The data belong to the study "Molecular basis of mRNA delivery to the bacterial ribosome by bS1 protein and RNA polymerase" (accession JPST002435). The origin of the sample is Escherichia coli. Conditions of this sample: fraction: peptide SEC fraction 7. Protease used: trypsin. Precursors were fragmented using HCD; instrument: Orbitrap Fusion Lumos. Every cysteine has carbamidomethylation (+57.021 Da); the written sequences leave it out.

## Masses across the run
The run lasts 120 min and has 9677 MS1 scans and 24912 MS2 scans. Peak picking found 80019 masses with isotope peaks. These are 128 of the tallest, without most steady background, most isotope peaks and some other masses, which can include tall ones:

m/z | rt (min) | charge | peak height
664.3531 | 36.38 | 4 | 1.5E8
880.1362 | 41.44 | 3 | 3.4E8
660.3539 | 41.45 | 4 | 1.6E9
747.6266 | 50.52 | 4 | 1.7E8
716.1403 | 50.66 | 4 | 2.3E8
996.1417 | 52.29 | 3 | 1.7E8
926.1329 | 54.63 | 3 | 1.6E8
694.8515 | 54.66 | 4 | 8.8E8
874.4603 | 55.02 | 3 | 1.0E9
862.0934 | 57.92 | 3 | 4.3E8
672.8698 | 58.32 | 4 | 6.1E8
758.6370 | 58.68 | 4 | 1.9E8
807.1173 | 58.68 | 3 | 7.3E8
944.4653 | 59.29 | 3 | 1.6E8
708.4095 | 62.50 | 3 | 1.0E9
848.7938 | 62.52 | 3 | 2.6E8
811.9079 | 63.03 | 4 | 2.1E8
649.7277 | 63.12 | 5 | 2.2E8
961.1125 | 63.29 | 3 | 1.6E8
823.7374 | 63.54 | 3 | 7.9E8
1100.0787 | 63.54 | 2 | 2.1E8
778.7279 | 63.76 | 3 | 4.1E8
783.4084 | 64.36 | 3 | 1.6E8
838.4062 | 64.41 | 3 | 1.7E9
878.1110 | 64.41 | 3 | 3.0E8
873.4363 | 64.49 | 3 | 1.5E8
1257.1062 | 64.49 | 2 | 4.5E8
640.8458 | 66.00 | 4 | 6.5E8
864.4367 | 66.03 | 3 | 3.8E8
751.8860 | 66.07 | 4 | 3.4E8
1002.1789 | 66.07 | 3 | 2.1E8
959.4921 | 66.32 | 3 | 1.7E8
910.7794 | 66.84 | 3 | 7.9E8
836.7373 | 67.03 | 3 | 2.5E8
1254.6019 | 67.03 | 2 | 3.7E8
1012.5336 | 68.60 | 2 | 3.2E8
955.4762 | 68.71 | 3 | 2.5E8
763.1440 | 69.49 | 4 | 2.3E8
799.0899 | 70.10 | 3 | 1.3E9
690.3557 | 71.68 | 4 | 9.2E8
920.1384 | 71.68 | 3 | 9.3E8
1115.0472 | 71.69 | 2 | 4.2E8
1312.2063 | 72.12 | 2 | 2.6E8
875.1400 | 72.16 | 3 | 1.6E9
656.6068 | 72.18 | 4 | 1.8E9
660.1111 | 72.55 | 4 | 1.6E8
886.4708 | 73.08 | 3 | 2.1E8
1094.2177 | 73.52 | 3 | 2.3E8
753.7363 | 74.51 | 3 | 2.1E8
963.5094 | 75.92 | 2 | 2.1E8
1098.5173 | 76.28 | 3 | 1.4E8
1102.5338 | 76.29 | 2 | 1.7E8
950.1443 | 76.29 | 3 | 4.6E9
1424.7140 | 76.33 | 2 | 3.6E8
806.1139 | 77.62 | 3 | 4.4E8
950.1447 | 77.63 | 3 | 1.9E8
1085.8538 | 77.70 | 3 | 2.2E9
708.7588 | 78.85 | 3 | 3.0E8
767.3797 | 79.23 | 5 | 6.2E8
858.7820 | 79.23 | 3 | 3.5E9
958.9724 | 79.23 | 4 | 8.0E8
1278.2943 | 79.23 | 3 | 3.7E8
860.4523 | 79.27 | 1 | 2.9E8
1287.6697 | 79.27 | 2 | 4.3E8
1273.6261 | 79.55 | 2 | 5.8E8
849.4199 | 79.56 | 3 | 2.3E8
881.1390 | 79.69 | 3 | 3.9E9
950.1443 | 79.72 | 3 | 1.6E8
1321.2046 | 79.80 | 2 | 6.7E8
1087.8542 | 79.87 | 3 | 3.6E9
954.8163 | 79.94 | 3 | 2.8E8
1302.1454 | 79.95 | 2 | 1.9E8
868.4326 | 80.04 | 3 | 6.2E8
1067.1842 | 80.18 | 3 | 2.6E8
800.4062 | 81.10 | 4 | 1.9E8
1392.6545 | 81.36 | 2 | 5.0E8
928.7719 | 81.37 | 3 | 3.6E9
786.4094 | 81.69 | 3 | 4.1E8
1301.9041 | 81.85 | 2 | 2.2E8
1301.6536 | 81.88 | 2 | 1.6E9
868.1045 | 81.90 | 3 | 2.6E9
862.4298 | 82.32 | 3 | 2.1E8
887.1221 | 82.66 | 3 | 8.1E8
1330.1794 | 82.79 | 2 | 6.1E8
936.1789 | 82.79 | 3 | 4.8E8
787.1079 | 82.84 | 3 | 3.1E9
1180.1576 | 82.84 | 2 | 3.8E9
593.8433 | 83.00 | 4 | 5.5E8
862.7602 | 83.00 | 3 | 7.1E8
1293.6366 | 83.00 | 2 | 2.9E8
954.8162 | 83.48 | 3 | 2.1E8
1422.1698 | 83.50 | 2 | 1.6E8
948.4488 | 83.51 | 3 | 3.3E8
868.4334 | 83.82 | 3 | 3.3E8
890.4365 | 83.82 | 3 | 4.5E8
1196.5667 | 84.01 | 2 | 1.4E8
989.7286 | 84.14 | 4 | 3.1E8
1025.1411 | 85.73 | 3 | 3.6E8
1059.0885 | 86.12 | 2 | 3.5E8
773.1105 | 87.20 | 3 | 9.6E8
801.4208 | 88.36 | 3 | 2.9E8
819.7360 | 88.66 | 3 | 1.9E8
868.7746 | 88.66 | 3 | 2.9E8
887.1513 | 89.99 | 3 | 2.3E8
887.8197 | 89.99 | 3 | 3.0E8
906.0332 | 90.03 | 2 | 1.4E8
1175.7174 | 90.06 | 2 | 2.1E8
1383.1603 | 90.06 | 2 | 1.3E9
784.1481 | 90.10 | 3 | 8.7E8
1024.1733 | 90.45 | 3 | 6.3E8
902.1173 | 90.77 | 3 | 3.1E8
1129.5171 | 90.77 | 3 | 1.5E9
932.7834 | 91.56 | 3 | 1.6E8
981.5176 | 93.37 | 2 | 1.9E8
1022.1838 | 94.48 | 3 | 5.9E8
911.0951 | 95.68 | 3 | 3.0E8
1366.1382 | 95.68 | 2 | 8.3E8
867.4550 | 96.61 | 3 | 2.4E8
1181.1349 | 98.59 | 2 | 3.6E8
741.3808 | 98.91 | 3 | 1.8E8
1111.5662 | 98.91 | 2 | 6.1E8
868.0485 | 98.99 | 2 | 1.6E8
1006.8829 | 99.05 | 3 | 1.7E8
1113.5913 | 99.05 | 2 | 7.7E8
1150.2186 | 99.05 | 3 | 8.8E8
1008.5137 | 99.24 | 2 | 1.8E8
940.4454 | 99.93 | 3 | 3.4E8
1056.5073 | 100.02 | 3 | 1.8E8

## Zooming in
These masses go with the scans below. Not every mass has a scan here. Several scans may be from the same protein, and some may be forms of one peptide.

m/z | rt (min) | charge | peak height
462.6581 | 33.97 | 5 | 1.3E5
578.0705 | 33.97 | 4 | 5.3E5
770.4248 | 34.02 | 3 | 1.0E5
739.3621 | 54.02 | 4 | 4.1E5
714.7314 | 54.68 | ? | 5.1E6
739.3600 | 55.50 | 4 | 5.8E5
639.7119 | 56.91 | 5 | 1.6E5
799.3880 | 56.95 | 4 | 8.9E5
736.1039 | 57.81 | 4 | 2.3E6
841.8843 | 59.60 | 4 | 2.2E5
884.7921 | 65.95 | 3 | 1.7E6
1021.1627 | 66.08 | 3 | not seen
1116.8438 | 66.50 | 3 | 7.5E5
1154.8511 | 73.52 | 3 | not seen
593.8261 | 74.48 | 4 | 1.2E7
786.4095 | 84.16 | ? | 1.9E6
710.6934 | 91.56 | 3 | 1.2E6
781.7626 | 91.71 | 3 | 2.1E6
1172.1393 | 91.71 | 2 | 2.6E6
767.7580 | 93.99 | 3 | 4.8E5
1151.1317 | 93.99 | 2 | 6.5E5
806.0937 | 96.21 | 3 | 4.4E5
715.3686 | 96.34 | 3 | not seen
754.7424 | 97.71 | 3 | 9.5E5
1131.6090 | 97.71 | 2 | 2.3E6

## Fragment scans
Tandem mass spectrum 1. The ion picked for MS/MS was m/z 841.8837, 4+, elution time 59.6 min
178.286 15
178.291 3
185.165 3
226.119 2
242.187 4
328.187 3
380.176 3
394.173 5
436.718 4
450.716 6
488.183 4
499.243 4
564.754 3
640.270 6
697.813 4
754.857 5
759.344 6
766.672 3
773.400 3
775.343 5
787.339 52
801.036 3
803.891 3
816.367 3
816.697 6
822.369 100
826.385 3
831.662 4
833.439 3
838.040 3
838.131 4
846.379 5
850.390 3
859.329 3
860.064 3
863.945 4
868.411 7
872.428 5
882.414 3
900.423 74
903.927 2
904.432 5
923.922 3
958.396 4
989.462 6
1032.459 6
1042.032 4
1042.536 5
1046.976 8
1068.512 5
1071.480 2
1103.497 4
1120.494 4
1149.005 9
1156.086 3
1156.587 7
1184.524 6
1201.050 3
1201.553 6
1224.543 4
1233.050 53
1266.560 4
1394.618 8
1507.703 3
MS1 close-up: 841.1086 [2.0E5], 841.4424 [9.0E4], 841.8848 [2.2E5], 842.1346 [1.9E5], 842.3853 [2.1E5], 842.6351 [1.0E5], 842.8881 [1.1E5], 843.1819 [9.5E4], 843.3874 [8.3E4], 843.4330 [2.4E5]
Proposed sequence: AHEGSTGFIPAGM[+15.9949]DGNAEVIGAYAWAHEMSSGK (0.99)
Assignments:
178.286 15 unassigned
178.291 3 unassigned
185.165 3 unassigned
226.119 2 internal-PAG
242.187 4 unassigned
328.187 3 unassigned
380.176 3 unassigned
394.173 5 b8++
436.718 4 unassigned
450.716 6 b9++
488.183 4 internal-PAGM[+15.9949]D
499.243 4 b10++
564.754 3 unassigned
640.270 6 b7
697.813 4 y13++
754.857 5 unassigned
759.344 6 a8
766.672 3 unassigned
773.400 3 unassigned
775.343 5 y7
787.339 52 b8
801.036 3 unassigned
803.891 3 y15++
816.367 3 unassigned
816.697 6 unassigned
822.369 100 y24+++
826.385 3 unassigned
831.662 4 unassigned
833.439 3 unassigned
838.040 3 unassigned
838.131 4 unassigned
846.379 5 y8
850.390 3 unassigned
859.329 3 unassigned
860.064 3 y25+++
863.945 4 unassigned
868.411 7 y16++
872.428 5 a9
882.414 3 b9-H2O
900.423 74 b9
903.927 2 y17++
904.432 5 y17++ iso1
923.922 3 unassigned
958.396 4 unassigned
989.462 6 y19++
1032.459 6 y9
1042.032 4 unassigned
1042.536 5 unassigned
1046.976 8 y20++
1068.512 5 b11
1071.480 2 unassigned
1103.497 4 y10
1120.494 4 y21++
1149.005 9 y22++
1156.086 3 unassigned
1156.587 7 unassigned
1184.524 6 y23++
1201.050 3 y24-CH4SO++
1201.553 6 y24-CH4SO++ iso1
1224.543 4 y24-NH3++
1233.050 53 y24++
1266.560 4 y11
1394.618 8 y13
1507.703 3 y14

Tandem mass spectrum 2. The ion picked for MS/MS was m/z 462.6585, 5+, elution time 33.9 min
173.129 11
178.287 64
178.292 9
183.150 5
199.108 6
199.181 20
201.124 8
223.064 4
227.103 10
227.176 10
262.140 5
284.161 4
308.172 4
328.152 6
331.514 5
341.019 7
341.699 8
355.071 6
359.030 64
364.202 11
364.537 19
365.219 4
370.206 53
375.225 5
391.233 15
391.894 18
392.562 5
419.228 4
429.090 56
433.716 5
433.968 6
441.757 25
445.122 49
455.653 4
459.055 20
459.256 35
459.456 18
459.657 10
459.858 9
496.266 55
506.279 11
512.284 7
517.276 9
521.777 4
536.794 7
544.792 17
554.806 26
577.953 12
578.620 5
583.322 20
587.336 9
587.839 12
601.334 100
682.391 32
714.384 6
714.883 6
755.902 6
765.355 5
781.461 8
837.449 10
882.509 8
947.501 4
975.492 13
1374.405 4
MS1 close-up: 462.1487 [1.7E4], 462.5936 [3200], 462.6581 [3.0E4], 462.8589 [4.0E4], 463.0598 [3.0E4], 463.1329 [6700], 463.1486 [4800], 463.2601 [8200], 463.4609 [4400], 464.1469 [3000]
Proposed sequence: LIDKTEHPGPLPETVVAHLDK (0.99)
Assignments:
173.129 11 internal-TV-CO
178.287 64 unassigned
178.292 9 unassigned
183.150 5 unassigned
199.108 6 internal-PE-CO
199.181 20 a2
201.124 8 internal-TV
223.064 4 unassigned
227.103 10 internal-PE
227.176 10 b2
262.140 5 y2
284.161 4 unassigned
308.172 4 internal-VAH
328.152 6 internal-PET
331.514 5 unassigned
341.019 7 unassigned
341.699 8 y6++
355.071 6 unassigned
359.030 64 unassigned
364.202 11 unassigned
364.537 19 unassigned
365.219 4 internal-PGPL
370.206 53 y10+++
375.225 5 y3
391.233 15 y7++
391.894 18 unassigned
392.562 5 unassigned
419.228 4 b7++
429.090 56 unassigned
433.716 5 unassigned
433.968 6 unassigned
441.757 25 y8++
445.122 49 unassigned
455.653 4 unassigned
459.055 20 parent-H2O^5
459.256 35 y13+++
459.456 18 unassigned
459.657 10 unassigned
459.858 9 unassigned
496.266 55 b9++
506.279 11 y9++
512.284 7 y4
517.276 9 unassigned
521.777 4 unassigned
536.794 7 unassigned
544.792 17 b10++
554.806 26 y10++
577.953 12 unassigned
578.620 5 unassigned
583.322 20 y5
587.336 9 unassigned
587.839 12 unassigned
601.334 100 b11++
682.391 32 y6
714.384 6 b13++
714.883 6 b13++ iso1
755.902 6 b14-H2O++
765.355 5 unassigned
781.461 8 y7
837.449 10 b7
882.509 8 y8
947.501 4 unassigned
975.492 13 unassigned
1374.405 4 unassigned

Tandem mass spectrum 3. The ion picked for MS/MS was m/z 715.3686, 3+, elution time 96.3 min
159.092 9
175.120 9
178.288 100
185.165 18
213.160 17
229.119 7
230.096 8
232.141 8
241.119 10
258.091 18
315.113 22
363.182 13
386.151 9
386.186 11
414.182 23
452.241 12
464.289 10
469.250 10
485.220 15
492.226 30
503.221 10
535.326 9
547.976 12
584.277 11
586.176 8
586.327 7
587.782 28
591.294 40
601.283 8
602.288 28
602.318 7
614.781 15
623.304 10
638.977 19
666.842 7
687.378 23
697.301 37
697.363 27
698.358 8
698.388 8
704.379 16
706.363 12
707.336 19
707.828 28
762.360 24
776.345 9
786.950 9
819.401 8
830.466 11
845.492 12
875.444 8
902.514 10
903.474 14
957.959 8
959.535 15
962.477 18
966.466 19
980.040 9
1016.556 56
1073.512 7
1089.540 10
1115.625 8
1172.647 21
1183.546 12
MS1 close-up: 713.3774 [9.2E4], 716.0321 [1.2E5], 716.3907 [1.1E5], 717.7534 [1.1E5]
Proposed sequence: IVPE[+14.0157]LTFFYDNSLVEGMR (0.35)
Assignments:
159.092 9 unassigned
175.120 9 y1
178.288 100 unassigned
185.165 18 a2
213.160 17 b2
229.119 7 unassigned
230.096 8 unassigned
232.141 8 unassigned
241.119 10 unassigned
258.091 18 unassigned
315.113 22 unassigned
363.182 13 y3
386.151 9 unassigned
386.186 11 unassigned
414.182 23 unassigned
452.241 12 unassigned
464.289 10 unassigned
469.250 10 unassigned
485.220 15 unassigned
492.226 30 y4
503.221 10 unassigned
535.326 9 unassigned
547.976 12 unassigned
584.277 11 unassigned
586.176 8 unassigned
586.327 7 unassigned
587.782 28 unassigned
591.294 40 y5
601.283 8 unassigned
602.288 28 unassigned
602.318 7 unassigned
614.781 15 unassigned
623.304 10 unassigned
638.977 19 unassigned
666.842 7 unassigned
687.378 23 unassigned
697.301 37 unassigned
697.363 27 unassigned
698.358 8 unassigned
698.388 8 unassigned
704.379 16 y6
706.363 12 unassigned
707.336 19 unassigned
707.828 28 unassigned
762.360 24 unassigned
776.345 9 unassigned
786.950 9 unassigned
819.401 8 unassigned
830.466 11 unassigned
845.492 12 unassigned
875.444 8 unassigned
902.514 10 unassigned
903.474 14 unassigned
957.959 8 y16-NH3++
959.535 15 unassigned
962.477 18 unassigned
966.466 19 y16++
980.040 9 unassigned
1016.556 56 unassigned
1073.512 7 unassigned
1089.540 10 unassigned
1115.625 8 unassigned
1172.647 21 unassigned
1183.546 12 y10

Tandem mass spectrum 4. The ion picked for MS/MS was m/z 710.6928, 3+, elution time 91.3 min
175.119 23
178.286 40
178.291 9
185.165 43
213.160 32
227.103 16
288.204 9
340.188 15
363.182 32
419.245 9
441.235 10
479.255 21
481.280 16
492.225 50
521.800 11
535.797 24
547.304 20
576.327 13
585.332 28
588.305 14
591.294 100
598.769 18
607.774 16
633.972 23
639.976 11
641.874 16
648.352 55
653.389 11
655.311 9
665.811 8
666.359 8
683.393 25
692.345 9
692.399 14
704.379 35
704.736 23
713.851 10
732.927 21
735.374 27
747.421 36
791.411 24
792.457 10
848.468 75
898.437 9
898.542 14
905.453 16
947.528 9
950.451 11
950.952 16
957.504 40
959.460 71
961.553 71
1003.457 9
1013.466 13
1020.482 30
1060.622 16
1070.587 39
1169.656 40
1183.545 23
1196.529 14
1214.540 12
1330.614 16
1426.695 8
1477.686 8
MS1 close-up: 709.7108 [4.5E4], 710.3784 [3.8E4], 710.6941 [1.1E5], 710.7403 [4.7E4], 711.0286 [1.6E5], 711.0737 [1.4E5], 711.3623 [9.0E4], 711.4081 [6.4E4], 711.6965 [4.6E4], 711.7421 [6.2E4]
Proposed sequence: IVPELTFFYDNSLVEGMR (0.99)
Assignments:
175.119 23 y1
178.286 40 unassigned
178.291 9 unassigned
185.165 43 a2
213.160 32 b2
227.103 16 unassigned
288.204 9 unassigned
340.188 15 internal-PEL
363.182 32 y3
419.245 9 unassigned
441.235 10 internal-PELT
479.255 21 unassigned
481.280 16 unassigned
492.225 50 y4
521.800 11 unassigned
535.797 24 unassigned
547.304 20 unassigned
576.327 13 unassigned
585.332 28 unassigned
588.305 14 internal-PELTF
591.294 100 y5
598.769 18 unassigned
607.774 16 unassigned
633.972 23 unassigned
639.976 11 y16+++
641.874 16 unassigned
648.352 55 unassigned
653.389 11 b6
655.311 9 unassigned
665.811 8 y11++
666.359 8 unassigned
683.393 25 unassigned
692.345 9 unassigned
692.399 14 unassigned
704.379 35 y6
704.736 23 unassigned
713.851 10 unassigned
732.927 21 unassigned
735.374 27 internal-PELTFF
747.421 36 unassigned
791.411 24 y7
792.457 10 unassigned
848.468 75 unassigned
898.437 9 unassigned
898.542 14 unassigned
905.453 16 y8
947.528 9 b8
950.451 11 y16-H2O++
950.952 16 y16-NH3++
957.504 40 unassigned
959.460 71 y16++
961.553 71 unassigned
1003.457 9 y9-NH3
1013.466 13 unassigned
1020.482 30 y9
1060.622 16 unassigned
1070.587 39 unassigned
1169.656 40 unassigned
1183.545 23 y10
1196.529 14 unassigned
1214.540 12 unassigned
1330.614 16 y11
1426.695 8 b12
1477.686 8 y12
Probably mixed in: LREGITATDLVLTVTQMLR [z=3] - 288.204 (y2) | 419.245 (y3) | 547.304 (y4) | 648.352 (y5) | 747.421 (y6) | 848.468 (y7) | 957.504 (b9) | 961.553 (y8) | 1060.622 (y9) | 1070.587 (b10) | 1169.656 (b11)

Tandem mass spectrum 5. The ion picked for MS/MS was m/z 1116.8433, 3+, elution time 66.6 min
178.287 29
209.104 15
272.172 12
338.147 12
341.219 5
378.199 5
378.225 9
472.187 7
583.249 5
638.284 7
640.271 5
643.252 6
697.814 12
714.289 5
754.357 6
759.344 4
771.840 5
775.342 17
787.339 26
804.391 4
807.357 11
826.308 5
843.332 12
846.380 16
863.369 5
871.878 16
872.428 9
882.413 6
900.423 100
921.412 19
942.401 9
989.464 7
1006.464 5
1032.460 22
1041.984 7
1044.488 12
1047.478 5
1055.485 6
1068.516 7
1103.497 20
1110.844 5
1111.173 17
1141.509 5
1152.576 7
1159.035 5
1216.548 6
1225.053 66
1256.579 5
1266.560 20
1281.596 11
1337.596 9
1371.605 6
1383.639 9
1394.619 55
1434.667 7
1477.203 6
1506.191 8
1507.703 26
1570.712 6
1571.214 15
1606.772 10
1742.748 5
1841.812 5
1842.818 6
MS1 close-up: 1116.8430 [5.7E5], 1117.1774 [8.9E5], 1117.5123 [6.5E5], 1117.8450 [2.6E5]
Against scan 1, the neutral mass is about 16.00 Da lighter. Shared peaks include that scan's y8, y9, y10, y11, y13, y13++, y14 and y19++. Moved by the same mass, divided by the ion's charge: scan 1's y24++ to 1225.053.
Proposed sequence: AHEGSTGFIPAGMDGNAEVIGAYAWAHEMSSGK (0.99)
Assignments:
178.287 29 unassigned
209.104 15 b2
272.172 12 unassigned
338.147 12 b3
341.219 5 internal-VIGA
378.199 5 y4
378.225 9 unassigned
472.187 7 internal-PAGMD
583.249 5 b6
638.284 7 y6
640.271 5 b7
643.252 6 unassigned
697.814 12 y13++
714.289 5 unassigned
754.357 6 y14++
759.344 4 a8
771.840 5 b16++
775.342 17 y7
787.339 26 b8
804.391 4 unassigned
807.357 11 b17++
826.308 5 unassigned
843.332 12 unassigned
846.380 16 y8
863.369 5 b18-NH3++
871.878 16 b18++
872.428 9 a9
882.413 6 b9-H2O
900.423 100 b9
921.412 19 b19++
942.401 9 unassigned
989.464 7 y19++
1006.464 5 b21++
1032.460 22 y9
1041.984 7 b22++
1044.488 12 unassigned
1047.478 5 y31+++
1055.485 6 unassigned
1068.516 7 b11
1103.497 20 y10
1110.844 5 parent-H2O+++
1111.173 17 parent-NH3+++
1141.509 5 unassigned
1152.576 7 unassigned
1159.035 5 b24++
1216.548 6 y24-NH3++
1225.053 66 y24++
1256.579 5 b13
1266.560 20 y11
1281.596 11 y25++
1337.596 9 y12
1371.605 6 b14
1383.639 9 y27++
1394.619 55 y13
1434.667 7 unassigned
1477.203 6 unassigned
1506.191 8 y30++
1507.703 26 y14
1570.712 6 y31++
1571.214 15 y31++ iso1
1606.772 10 y15
1742.748 5 b18
1841.812 5 b19
1842.818 6 b19 iso1

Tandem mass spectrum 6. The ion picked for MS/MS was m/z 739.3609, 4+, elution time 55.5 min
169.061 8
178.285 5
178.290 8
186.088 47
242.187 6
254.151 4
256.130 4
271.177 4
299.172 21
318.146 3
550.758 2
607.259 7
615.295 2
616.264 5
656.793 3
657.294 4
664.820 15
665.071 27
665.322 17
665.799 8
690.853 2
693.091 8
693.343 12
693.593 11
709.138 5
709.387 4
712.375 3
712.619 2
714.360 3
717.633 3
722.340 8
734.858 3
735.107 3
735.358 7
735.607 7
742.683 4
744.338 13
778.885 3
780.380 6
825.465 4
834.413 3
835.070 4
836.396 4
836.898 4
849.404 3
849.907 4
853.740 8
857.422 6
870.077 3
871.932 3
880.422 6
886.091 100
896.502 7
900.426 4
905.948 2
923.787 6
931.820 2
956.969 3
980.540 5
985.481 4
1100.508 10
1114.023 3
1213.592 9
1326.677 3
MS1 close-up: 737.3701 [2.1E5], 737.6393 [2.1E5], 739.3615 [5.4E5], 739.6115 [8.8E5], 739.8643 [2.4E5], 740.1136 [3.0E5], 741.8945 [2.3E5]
Proposed sequence: ANLPGYLGNCHSSGTVILDQLGEE[+14.0157]HMK (0.20); ANLPGYLGNCHSSGTVILDQLGE[+14.0157]EHMK (0.20)
Same sequence; the site is what is uncertain.
Assignments for the leading candidate:
169.061 8 b2-NH3
178.285 5 unassigned
178.290 8 unassigned
186.088 47 b2
242.187 6 unassigned
254.151 4 unassigned
256.130 4 unassigned
271.177 4 a3
299.172 21 b3
318.146 3 internal-PGY
550.758 2 y9++
607.259 7 unassigned
615.295 2 unassigned
616.264 5 unassigned
656.793 3 unassigned
657.294 4 unassigned
664.820 15 y24++++
665.071 27 y24++++ iso1
665.322 17 y24++++ iso2
665.799 8 unassigned
690.853 2 unassigned
693.091 8 y25++++
693.343 12 y25++++ iso1
693.593 11 y25++++ iso2
709.138 5 unassigned
709.387 4 unassigned
712.375 3 b7-NH3
712.619 2 unassigned
714.360 3 unassigned
717.633 3 unassigned
722.340 8 unassigned
734.858 3 parent-H2O++++
735.107 3 parent-NH3++++
735.358 7 parent-NH3++++ iso1
735.607 7 parent-NH3++++ iso2
742.683 4 y20+++
744.338 13 y6
778.885 3 unassigned
780.380 6 y21+++
825.465 4 unassigned
834.413 3 unassigned
835.070 4 unassigned
836.396 4 unassigned
836.898 4 unassigned
849.404 3 unassigned
849.907 4 unassigned
853.740 8 y23+++
857.422 6 y7
870.077 3 unassigned
871.932 3 unassigned
880.422 6 unassigned
886.091 100 y24+++
896.502 7 unassigned
900.426 4 unassigned
905.948 2 unassigned
923.787 6 y25+++
931.820 2 unassigned
956.969 3 unassigned
980.540 5 unassigned
985.481 4 y8
1100.508 10 y9
1114.023 3 unassigned
1213.592 9 y10
1326.677 3 y11

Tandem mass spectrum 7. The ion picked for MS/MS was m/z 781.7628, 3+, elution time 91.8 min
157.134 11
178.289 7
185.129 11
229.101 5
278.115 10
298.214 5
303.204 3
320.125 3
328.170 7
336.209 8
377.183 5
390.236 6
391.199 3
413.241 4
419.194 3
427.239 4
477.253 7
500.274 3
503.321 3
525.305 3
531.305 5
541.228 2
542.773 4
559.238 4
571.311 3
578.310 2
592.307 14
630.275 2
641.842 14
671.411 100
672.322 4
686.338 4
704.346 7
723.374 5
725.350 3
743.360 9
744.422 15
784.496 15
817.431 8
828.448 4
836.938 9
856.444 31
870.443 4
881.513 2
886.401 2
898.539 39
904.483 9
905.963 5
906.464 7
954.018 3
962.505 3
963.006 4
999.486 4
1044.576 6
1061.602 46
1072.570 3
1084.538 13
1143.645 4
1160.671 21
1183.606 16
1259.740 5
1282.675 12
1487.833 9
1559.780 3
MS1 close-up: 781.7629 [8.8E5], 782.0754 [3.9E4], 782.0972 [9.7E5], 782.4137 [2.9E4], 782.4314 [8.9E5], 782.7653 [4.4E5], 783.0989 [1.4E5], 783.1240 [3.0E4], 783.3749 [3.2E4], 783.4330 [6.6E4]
Proposed sequence: AIIDSADGLPMVVYNIPALSGVK (0.99)
Assignments:
157.134 11 a2
178.289 7 unassigned
185.129 11 b2
229.101 5 internal-PM
278.115 10 internal-YN
298.214 5 b3
303.204 3 y3
320.125 3 unassigned
328.170 7 internal-PMV
336.209 8 y7++
377.183 5 internal-VYN
390.236 6 y4
391.199 3 internal-YNI
413.241 4 b4
419.194 3 unassigned
427.239 4 internal-PMVV
477.253 7 unassigned
500.274 3 b5
503.321 3 y5
525.305 3 internal-PALSGV
531.305 5 y10++
541.228 2 unassigned
542.773 4 unassigned
559.238 4 unassigned
571.311 3 b6
578.310 2 unassigned
592.307 14 unassigned
630.275 2 unassigned
641.842 14 unassigned
671.411 100 y7
672.322 4 unassigned
686.338 4 b7
704.346 7 internal-PMVVYN
723.374 5 unassigned
725.350 3 b8-H2O
743.360 9 b8
744.422 15 y14++
784.496 15 y8
817.431 8 unassigned
828.448 4 a9
836.938 9 unassigned
856.444 31 b9
870.443 4 unassigned
881.513 2 y9-NH3
886.401 2 unassigned
898.539 39 y9
904.483 9 unassigned
905.963 5 unassigned
906.464 7 unassigned
954.018 3 unassigned
962.505 3 unassigned
963.006 4 unassigned
999.486 4 unassigned
1044.576 6 y10-NH3
1061.602 46 y10
1072.570 3 unassigned
1084.538 13 b11
1143.645 4 y11-NH3
1160.671 21 y11
1183.606 16 b12
1259.740 5 y12
1282.675 12 b13
1487.833 9 y14
1559.780 3 b15

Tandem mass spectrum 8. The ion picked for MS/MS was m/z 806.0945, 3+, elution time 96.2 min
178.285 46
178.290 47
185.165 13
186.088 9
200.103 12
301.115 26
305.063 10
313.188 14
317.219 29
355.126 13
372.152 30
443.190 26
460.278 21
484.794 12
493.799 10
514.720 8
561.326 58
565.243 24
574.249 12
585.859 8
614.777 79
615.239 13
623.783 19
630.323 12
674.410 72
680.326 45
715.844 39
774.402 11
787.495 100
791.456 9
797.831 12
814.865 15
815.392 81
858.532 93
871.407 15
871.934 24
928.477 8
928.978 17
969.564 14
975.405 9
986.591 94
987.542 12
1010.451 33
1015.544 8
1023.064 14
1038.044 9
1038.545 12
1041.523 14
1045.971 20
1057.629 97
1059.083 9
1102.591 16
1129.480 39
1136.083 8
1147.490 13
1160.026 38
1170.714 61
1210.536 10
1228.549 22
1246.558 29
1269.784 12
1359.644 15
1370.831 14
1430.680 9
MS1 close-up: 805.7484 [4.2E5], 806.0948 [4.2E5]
Proposed sequence: no peptide assigned

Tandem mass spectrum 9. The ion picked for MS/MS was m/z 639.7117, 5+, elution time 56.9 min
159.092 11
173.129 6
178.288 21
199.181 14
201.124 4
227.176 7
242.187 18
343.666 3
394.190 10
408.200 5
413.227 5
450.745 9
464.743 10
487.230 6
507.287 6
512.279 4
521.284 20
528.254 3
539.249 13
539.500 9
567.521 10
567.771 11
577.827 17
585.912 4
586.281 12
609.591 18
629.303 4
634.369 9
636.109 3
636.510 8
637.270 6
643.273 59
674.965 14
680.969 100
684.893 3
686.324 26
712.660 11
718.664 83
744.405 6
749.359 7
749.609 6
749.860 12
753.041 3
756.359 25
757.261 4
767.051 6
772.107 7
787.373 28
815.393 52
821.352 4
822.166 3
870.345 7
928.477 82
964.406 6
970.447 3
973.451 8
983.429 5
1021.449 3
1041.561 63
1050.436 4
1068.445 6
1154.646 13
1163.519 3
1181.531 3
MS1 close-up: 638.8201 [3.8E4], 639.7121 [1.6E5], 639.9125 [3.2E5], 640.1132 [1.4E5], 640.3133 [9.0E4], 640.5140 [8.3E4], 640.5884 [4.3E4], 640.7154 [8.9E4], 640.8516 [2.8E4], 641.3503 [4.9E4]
Proposed sequence: SLLRDDDILILTADHGCDPTWTGTDHTR (0.99)
Assignments:
159.092 11 Imm-W
173.129 6 a2
178.288 21 unassigned
199.181 14 internal-LL-CO
201.124 4 b2
227.176 7 internal-LL
242.187 18 unassigned
343.666 3 y6++
394.190 10 y7++
408.200 5 b7++
413.227 5 y3
450.745 9 unassigned
464.743 10 b8++
487.230 6 y8++
507.287 6 unassigned
512.279 4 b9-H2O++
521.284 20 b9++
528.254 3 y4
539.249 13 unassigned
539.500 9 unassigned
567.521 10 unassigned
567.771 11 unassigned
577.827 17 b10++
585.912 4 y15+++
586.281 12 y10++
609.591 18 y16+++
629.303 4 y5
634.369 9 b11++
636.109 3 parent-H2O^5
636.510 8 unassigned
637.270 6 unassigned
643.273 59 y17+++
674.965 14 unassigned
680.969 100 y18+++
684.893 3 b12++
686.324 26 y6
712.660 11 unassigned
718.664 83 y19+++
744.405 6 unassigned
749.359 7 unassigned
749.609 6 unassigned
749.860 12 unassigned
753.041 3 unassigned
756.359 25 y20+++
757.261 4 unassigned
767.051 6 unassigned
772.107 7 unassigned
787.373 28 y7
815.393 52 b7
821.352 4 unassigned
822.166 3 unassigned
870.345 7 unassigned
928.477 82 b8
964.406 6 y17++
970.447 3 unassigned
973.451 8 y8
983.429 5 unassigned
1021.449 3 unassigned
1041.561 63 b9
1050.436 4 unassigned
1068.445 6 unassigned
1154.646 13 b10
1163.519 3 unassigned
1181.531 3 unassigned

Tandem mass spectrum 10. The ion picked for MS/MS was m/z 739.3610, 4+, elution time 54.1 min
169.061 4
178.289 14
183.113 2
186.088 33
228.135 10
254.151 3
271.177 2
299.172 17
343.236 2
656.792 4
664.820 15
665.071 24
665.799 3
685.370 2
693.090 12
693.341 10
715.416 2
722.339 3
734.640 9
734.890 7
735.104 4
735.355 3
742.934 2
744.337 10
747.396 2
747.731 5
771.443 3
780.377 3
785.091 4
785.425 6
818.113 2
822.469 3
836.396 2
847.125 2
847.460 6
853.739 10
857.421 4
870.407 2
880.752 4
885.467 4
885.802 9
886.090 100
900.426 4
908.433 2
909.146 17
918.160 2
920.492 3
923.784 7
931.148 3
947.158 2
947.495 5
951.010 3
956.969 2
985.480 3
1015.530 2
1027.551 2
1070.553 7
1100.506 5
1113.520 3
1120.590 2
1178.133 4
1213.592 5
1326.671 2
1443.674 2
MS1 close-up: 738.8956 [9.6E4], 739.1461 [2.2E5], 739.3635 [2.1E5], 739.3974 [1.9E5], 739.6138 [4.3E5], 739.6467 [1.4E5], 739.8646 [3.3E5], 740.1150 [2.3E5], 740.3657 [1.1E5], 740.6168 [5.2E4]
Proposed sequence: ANLPGYLGNCHSSGTVILDQLGE[+14.0157]EHMK (0.20); ANLPGYLGNCHSSGTVILDQLGEE[+14.0157]HMK (0.20)
Same sequence; the site is what is uncertain.
Assignments for the leading candidate:
169.061 4 b2-NH3
178.289 14 unassigned
183.113 2 unassigned
186.088 33 b2
228.135 10 internal-NL
254.151 3 unassigned
271.177 2 a3
299.172 17 b3
343.236 2 unassigned
656.792 4 unassigned
664.820 15 y24++++
665.071 24 y24++++ iso1
665.799 3 unassigned
685.370 2 unassigned
693.090 12 y25++++
693.341 10 y25++++ iso1
715.416 2 unassigned
722.339 3 unassigned
734.640 9 unassigned
734.890 7 unassigned
735.104 4 parent-NH3++++
735.355 3 parent-NH3++++ iso1
742.934 2 unassigned
744.337 10 y6
747.396 2 unassigned
747.731 5 unassigned
771.443 3 unassigned
780.377 3 y21+++
785.091 4 unassigned
785.425 6 unassigned
818.113 2 unassigned
822.469 3 unassigned
836.396 2 unassigned
847.125 2 unassigned
847.460 6 unassigned
853.739 10 y23+++
857.421 4 y7
870.407 2 unassigned
880.752 4 unassigned
885.467 4 unassigned
885.802 9 unassigned
886.090 100 y24+++
900.426 4 unassigned
908.433 2 unassigned
909.146 17 unassigned
918.160 2 unassigned
920.492 3 unassigned
923.784 7 y25+++
931.148 3 unassigned
947.158 2 unassigned
947.495 5 unassigned
951.010 3 unassigned
956.969 2 unassigned
985.480 3 y8
1015.530 2 unassigned
1027.551 2 unassigned
1070.553 7 unassigned
1100.506 5 y9
1113.520 3 y20++
1120.590 2 unassigned
1178.133 4 unassigned
1213.592 5 y10
1326.671 2 y11
1443.674 2 unassigned

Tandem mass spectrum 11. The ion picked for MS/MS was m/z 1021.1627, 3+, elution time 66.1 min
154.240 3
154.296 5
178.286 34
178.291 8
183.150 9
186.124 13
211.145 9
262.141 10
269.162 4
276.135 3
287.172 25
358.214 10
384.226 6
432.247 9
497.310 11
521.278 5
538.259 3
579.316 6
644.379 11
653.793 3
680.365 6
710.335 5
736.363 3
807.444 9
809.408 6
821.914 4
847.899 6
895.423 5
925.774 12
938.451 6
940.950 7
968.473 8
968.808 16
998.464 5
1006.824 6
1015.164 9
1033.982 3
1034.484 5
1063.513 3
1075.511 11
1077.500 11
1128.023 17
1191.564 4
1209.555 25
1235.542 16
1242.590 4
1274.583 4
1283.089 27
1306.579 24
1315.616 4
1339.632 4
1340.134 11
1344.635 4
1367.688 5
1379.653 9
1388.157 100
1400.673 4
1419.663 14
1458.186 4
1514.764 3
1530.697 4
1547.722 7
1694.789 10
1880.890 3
Proposed sequence: TGKPIFYTSADSVFQIACHEETFGLDK (0.99)
Assignments:
154.240 3 unassigned
154.296 5 unassigned
178.286 34 unassigned
178.291 8 unassigned
183.150 9 internal-PI-CO
186.124 13 internal-GK
211.145 9 internal-PI
262.141 10 y2
269.162 4 b3-H2O
276.135 3 internal-FQ
287.172 25 b3
358.214 10 internal-PIF
384.226 6 b4
432.247 9 y4
497.310 11 b5
521.278 5 internal-PIFY
538.259 3 y9++
579.316 6 y5
644.379 11 b6
653.793 3 y11++
680.365 6 y6
710.335 5 y12++
736.363 3 unassigned
807.444 9 b7
809.408 6 y7
821.914 4 b15++
847.899 6 y14++
895.423 5 unassigned
925.774 12 y24+++
938.451 6 y8
940.950 7 y16++
968.473 8 y25+++
968.808 16 y25+++ iso1
998.464 5 y17++
1006.824 6 unassigned
1015.164 9 parent-H2O+++
1033.982 3 y18++
1034.484 5 y18++ iso1
1063.513 3 unassigned
1075.511 11 y9
1077.500 11 y19++
1128.023 17 y20++
1191.564 4 b21++
1209.555 25 y21++
1235.542 16 y10
1242.590 4 unassigned
1274.583 4 y22-NH3++
1283.089 27 y22++
1306.579 24 y11
1315.616 4 b23++
1339.632 4 y23++
1340.134 11 y23++ iso1
1344.635 4 unassigned
1367.688 5 b13
1379.653 9 y24-NH3++
1388.157 100 y24++
1400.673 4 b25++
1419.663 14 y12
1458.186 4 b26++
1514.764 3 b14
1530.697 4 y13-NH3
1547.722 7 y13
1694.789 10 y14
1880.890 3 y16

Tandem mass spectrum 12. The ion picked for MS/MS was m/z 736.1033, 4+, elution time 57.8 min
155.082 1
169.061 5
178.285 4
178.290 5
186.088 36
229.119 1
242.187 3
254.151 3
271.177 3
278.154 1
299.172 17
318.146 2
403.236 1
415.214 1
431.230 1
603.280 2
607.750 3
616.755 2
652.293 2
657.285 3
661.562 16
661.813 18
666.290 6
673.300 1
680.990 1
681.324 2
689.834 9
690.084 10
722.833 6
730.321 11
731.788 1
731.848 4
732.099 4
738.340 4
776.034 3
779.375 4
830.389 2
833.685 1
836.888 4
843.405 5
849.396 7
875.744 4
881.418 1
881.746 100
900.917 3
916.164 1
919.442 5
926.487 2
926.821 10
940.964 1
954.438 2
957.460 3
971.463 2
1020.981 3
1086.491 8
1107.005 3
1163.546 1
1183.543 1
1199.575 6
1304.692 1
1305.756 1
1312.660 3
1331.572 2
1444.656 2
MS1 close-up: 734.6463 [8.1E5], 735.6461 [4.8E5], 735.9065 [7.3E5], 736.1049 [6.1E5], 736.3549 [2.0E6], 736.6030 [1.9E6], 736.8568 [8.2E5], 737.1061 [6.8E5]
Proposed sequence: ANLPGYLGN[+0.9840]CHSSGTVILDQLGEEHMK (0.95)
Assignments:
155.082 1 internal-PG
169.061 5 b2-NH3
178.285 4 unassigned
178.290 5 unassigned
186.088 36 b2
229.119 1 internal-LD
242.187 3 unassigned
254.151 3 unassigned
271.177 3 a3
278.154 1 y2
299.172 17 b3
318.146 2 internal-PGY
403.236 1 unassigned
415.214 1 y3
431.230 1 internal-LPGY
603.280 2 internal-PGYLGN[+0.9840]
607.750 3 unassigned
616.755 2 unassigned
652.293 2 unassigned
657.285 3 unassigned
661.562 16 y24++++
661.813 18 y24++++ iso1
666.290 6 unassigned
673.300 1 y5
680.990 1 y18+++
681.324 2 y18+++ iso1
689.834 9 y25++++
690.084 10 y25++++ iso1
722.833 6 unassigned
730.321 11 y6
731.788 1 unassigned
731.848 4 parent-NH3++++
732.099 4 parent-NH3++++ iso1
738.340 4 y20+++
776.034 3 y21+++
779.375 4 unassigned
830.389 2 y22+++
833.685 1 unassigned
836.888 4 unassigned
843.405 5 y7
849.396 7 y23+++
875.744 4 unassigned
881.418 1 unassigned
881.746 100 y24+++
900.917 3 unassigned
916.164 1 unassigned
919.442 5 y25+++
926.487 2 unassigned
926.821 10 unassigned
940.964 1 y17++
954.438 2 y8-NH3
957.460 3 y26+++
971.463 2 y8
1020.981 3 y18++
1086.491 8 y9
1107.005 3 y20++
1163.546 1 y21++
1183.543 1 unassigned
1199.575 6 y10
1304.692 1 unassigned
1305.756 1 unassigned
1312.660 3 y11
1331.572 2 unassigned
1444.656 2 unassigned

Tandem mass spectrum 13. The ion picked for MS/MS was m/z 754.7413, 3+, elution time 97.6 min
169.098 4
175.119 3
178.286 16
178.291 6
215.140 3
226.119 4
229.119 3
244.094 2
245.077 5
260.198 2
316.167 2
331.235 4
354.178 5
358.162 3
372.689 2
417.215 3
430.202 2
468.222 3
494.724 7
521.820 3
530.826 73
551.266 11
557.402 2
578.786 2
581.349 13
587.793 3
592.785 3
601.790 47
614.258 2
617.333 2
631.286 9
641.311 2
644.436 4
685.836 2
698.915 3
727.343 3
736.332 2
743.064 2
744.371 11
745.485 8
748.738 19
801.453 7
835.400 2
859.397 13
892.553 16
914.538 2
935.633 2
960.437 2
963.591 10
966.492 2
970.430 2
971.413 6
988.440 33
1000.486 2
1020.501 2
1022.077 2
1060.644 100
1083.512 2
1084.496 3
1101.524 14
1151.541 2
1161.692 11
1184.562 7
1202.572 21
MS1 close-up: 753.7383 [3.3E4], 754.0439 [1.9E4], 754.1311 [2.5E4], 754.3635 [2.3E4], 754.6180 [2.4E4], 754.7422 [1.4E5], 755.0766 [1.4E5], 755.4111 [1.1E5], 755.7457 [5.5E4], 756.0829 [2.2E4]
Proposed sequence: PQQNYLDELTPAFTSLLAIK (0.99)
Assignments:
169.098 4 internal-PA
175.119 3 unassigned
178.286 16 unassigned
178.291 6 unassigned
215.140 3 internal-LT
226.119 4 b2
229.119 3 internal-LD
244.094 2 unassigned
245.077 5 internal-DE
260.198 2 y2
316.167 2 internal-PAF
331.235 4 y3
354.178 5 b3
358.162 3 internal-LDE
372.689 2 unassigned
417.215 3 internal-TPAF
430.202 2 unassigned
468.222 3 b4
494.724 7 unassigned
521.820 3 y10-H2O++
530.826 73 y10++
551.266 11 unassigned
557.402 2 y5
578.786 2 unassigned
581.349 13 y11++
587.793 3 unassigned
592.785 3 unassigned
601.790 47 unassigned
614.258 2 b5-NH3
617.333 2 internal-PAFTSL
631.286 9 b5
641.311 2 unassigned
644.436 4 y6
685.836 2 unassigned
698.915 3 unassigned
727.343 3 b6-NH3
736.332 2 unassigned
743.064 2 unassigned
744.371 11 b6
745.485 8 y7
748.738 19 parent-H2O+++
801.453 7 unassigned
835.400 2 unassigned
859.397 13 b7
892.553 16 y8
914.538 2 unassigned
935.633 2 unassigned
960.437 2 unassigned
963.591 10 y9
966.492 2 unassigned
970.430 2 b8-H2O
971.413 6 b8-NH3
988.440 33 b8
1000.486 2 unassigned
1020.501 2 unassigned
1022.077 2 unassigned
1060.644 100 y10
1083.512 2 b9-H2O
1084.496 3 b9-NH3
1101.524 14 b9
1151.541 2 unassigned
1161.692 11 y11
1184.562 7 b10-H2O
1202.572 21 b10

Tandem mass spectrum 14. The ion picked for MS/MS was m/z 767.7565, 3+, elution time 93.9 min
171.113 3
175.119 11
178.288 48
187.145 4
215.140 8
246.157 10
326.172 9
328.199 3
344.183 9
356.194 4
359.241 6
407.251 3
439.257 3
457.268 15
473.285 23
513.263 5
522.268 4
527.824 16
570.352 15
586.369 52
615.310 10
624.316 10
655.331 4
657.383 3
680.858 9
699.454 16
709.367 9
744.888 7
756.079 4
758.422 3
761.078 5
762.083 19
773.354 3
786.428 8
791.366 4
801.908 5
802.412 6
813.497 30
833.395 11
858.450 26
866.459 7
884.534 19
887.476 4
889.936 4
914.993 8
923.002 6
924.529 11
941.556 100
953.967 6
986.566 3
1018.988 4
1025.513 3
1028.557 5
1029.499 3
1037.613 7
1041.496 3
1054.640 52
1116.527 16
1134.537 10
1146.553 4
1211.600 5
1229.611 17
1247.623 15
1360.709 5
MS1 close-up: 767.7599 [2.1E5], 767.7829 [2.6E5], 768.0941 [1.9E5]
Proposed sequence: LTEILSETCSIIGANILNIAR (0.99)
Assignments:
171.113 3 internal-IG
175.119 11 y1
178.288 48 unassigned
187.145 4 a2
215.140 8 b2
246.157 10 y2
326.172 9 b3-H2O
328.199 3 unassigned
344.183 9 b3
356.194 4 internal-IGAN
359.241 6 y3
407.251 3 y7++
439.257 3 b4-H2O
457.268 15 b4
473.285 23 y4
513.263 5 unassigned
522.268 4 unassigned
527.824 16 y10++
570.352 15 b5
586.369 52 y5
615.310 10 unassigned
624.316 10 unassigned
655.331 4 unassigned
657.383 3 b6
680.858 9 unassigned
699.454 16 y6
709.367 9 unassigned
744.888 7 unassigned
756.079 4 unassigned
758.422 3 y14++
761.078 5 unassigned
762.083 19 parent-NH3+++
773.354 3 unassigned
786.428 8 b7
791.366 4 unassigned
801.908 5 unassigned
802.412 6 unassigned
813.497 30 y7
833.395 11 unassigned
858.450 26 unassigned
866.459 7 y16++
884.534 19 y8
887.476 4 b8
889.936 4 unassigned
914.993 8 unassigned
923.002 6 y17++
924.529 11 y9-NH3
941.556 100 y9
953.967 6 unassigned
986.566 3 unassigned
1018.988 4 unassigned
1025.513 3 unassigned
1028.557 5 unassigned
1029.499 3 b9-H2O
1037.613 7 y10-NH3
1041.496 3 unassigned
1054.640 52 y10
1116.527 16 b10-H2O
1134.537 10 b10
1146.553 4 unassigned
1211.600 5 unassigned
1229.611 17 b11-H2O
1247.623 15 b11
1360.709 5 b12

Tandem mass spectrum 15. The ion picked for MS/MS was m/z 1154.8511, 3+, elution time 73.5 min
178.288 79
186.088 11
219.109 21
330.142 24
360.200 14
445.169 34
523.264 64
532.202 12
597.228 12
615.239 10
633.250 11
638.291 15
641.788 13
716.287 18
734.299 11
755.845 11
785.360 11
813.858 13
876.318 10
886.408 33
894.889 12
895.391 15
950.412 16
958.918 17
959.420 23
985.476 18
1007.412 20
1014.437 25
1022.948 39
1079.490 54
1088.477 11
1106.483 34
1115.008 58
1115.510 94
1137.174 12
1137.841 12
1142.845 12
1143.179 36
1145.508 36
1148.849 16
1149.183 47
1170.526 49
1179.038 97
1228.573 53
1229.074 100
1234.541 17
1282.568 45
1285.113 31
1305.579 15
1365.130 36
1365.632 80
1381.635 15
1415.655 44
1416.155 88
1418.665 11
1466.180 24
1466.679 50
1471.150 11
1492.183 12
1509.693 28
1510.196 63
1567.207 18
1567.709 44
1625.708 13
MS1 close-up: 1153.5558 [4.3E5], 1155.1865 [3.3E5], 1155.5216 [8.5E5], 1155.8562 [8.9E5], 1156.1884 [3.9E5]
Proposed sequence: SGGQDSTTCLVQALQQYDEVHCVTFDYGQR (0.99)
Assignments:
178.288 79 unassigned
186.088 11 internal-GQ
219.109 21 unassigned
330.142 24 b4
360.200 14 y3
445.169 34 b5
523.264 64 y4
532.202 12 b6
597.228 12 unassigned
615.239 10 b7-H2O
633.250 11 b7
638.291 15 y5
641.788 13 y10++
716.287 18 b8-H2O
734.299 11 b8
755.845 11 y12++
785.360 11 y6
813.858 13 unassigned
876.318 10 b9-H2O
886.408 33 y7
894.889 12 y14++
895.391 15 y14++ iso1
950.412 16 y15-NH3++
958.918 17 y15++
959.420 23 y15++ iso1
985.476 18 y8
1007.412 20 b10
1014.437 25 y16-NH3++
1022.948 39 y16++
1079.490 54 y17++
1088.477 11 b11-H2O
1106.483 34 b11
1115.008 58 y18++
1115.510 94 y18++ iso1
1137.174 12 unassigned
1137.841 12 unassigned
1142.845 12 unassigned
1143.179 36 unassigned
1145.508 36 y9
1148.849 16 parent-H2O+++
1149.183 47 parent-NH3+++
1170.526 49 y19-NH3++
1179.038 97 y19++
1228.573 53 y20++
1229.074 100 y20++ iso1
1234.541 17 b12
1282.568 45 y10
1285.113 31 y21++
1305.579 15 b13
1365.130 36 y22++
1365.632 80 y22++ iso1
1381.635 15 y11
1415.655 44 y23++
1416.155 88 y23++ iso1
1418.665 11 b14
1466.180 24 y24++
1466.679 50 y24++ iso1
1471.150 11 unassigned
1492.183 12 unassigned
1509.693 28 y25++
1510.196 63 y25++ iso1
1567.207 18 y26++
1567.709 44 y26++ iso1
1625.708 13 y13

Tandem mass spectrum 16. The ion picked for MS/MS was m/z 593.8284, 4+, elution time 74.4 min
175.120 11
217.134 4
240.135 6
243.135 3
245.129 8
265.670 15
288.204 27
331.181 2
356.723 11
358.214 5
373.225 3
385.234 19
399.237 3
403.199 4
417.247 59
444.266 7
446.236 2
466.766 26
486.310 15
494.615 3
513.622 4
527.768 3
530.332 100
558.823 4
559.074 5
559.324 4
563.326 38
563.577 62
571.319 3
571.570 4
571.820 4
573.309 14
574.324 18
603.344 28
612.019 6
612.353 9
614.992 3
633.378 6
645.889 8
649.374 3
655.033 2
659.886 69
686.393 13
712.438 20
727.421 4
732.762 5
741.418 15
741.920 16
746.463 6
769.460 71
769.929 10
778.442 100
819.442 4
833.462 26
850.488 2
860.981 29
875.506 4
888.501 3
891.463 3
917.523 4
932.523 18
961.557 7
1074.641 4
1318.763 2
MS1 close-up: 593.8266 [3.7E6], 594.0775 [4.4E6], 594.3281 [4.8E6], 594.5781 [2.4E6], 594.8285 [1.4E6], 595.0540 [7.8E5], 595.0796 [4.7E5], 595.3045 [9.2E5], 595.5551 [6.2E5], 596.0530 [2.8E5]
Proposed sequence: unidentified

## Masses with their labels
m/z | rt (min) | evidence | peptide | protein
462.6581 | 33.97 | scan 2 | LIDKTEHPGPLPETVVAHLDK | speD
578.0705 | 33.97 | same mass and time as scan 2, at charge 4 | LIDKTEHPGPLPETVVAHLDK | speD
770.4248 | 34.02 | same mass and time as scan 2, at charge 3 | LIDKTEHPGPLPETVVAHLDK | speD
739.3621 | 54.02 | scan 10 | ANLPGYLGNCHSSGTVILDQLGE[+14.0157]EHMK (only a guess) | deoB, if the peptide is right
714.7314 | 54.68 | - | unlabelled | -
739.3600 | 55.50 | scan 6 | ANLPGYLGNCHSSGTVILDQLGEE[+14.0157]HMK (only a guess) | deoB, if the peptide is right
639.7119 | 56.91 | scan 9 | SLLRDDDILILTADHGCDPTWTGTDHTR | deoB
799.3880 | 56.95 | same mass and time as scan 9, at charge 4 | SLLRDDDILILTADHGCDPTWTGTDHTR | deoB
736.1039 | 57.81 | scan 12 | ANLPGYLGN[+0.9840]CHSSGTVILDQLGEEHMK | deoB
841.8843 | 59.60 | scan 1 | AHEGSTGFIPAGM[+15.9949]DGNAEVIGAYAWAHEMSSGK | deoB
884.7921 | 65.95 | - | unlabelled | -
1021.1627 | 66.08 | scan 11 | TGKPIFYTSADSVFQIACHEETFGLDK | deoB
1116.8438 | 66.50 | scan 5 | AHEGSTGFIPAGMDGNAEVIGAYAWAHEMSSGK | deoB
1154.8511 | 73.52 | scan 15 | SGGQDSTTCLVQALQQYDEVHCVTFDYGQR | queC
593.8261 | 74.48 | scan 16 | unlabelled | -
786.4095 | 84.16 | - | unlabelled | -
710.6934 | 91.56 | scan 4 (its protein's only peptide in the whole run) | IVPELTFFYDNSLVEGMR | rbfA (rests on one peptide)
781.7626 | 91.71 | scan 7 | AIIDSADGLPMVVYNIPALSGVK | nanA
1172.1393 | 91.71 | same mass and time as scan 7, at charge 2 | AIIDSADGLPMVVYNIPALSGVK | nanA
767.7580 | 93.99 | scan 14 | LTEILSETCSIIGANILNIAR | speD
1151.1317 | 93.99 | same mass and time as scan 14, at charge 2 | LTEILSETCSIIGANILNIAR | speD
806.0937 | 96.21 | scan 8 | unlabelled | -
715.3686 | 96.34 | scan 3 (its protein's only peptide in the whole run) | IVPE[+14.0157]LTFFYDNSLVEGMR (only a guess) | rbfA, if the peptide is right (rests on one peptide)
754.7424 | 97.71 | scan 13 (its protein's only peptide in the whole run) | PQQNYLDELTPAFTSLLAIK | preT (rests on one peptide)
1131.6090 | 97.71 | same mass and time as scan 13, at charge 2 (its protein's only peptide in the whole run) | PQQNYLDELTPAFTSLLAIK | preT (rests on one peptide)

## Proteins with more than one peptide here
- Scans 1, 5, 9, 11 and 12: 4 peptides of Phosphopentomutase (deoB, P0A6K8). These scans cover residues 64-96, 136-189 and 334-361 of its 407 residues. Scans 6 and 10 may belong here too.
- Scans 2 and 14: 2 peptides of S-adenosylmethionine decarboxylase proenzyme (speD, P0A7F7). These scans cover residues 48-68 and 91-111 of its 264 residues.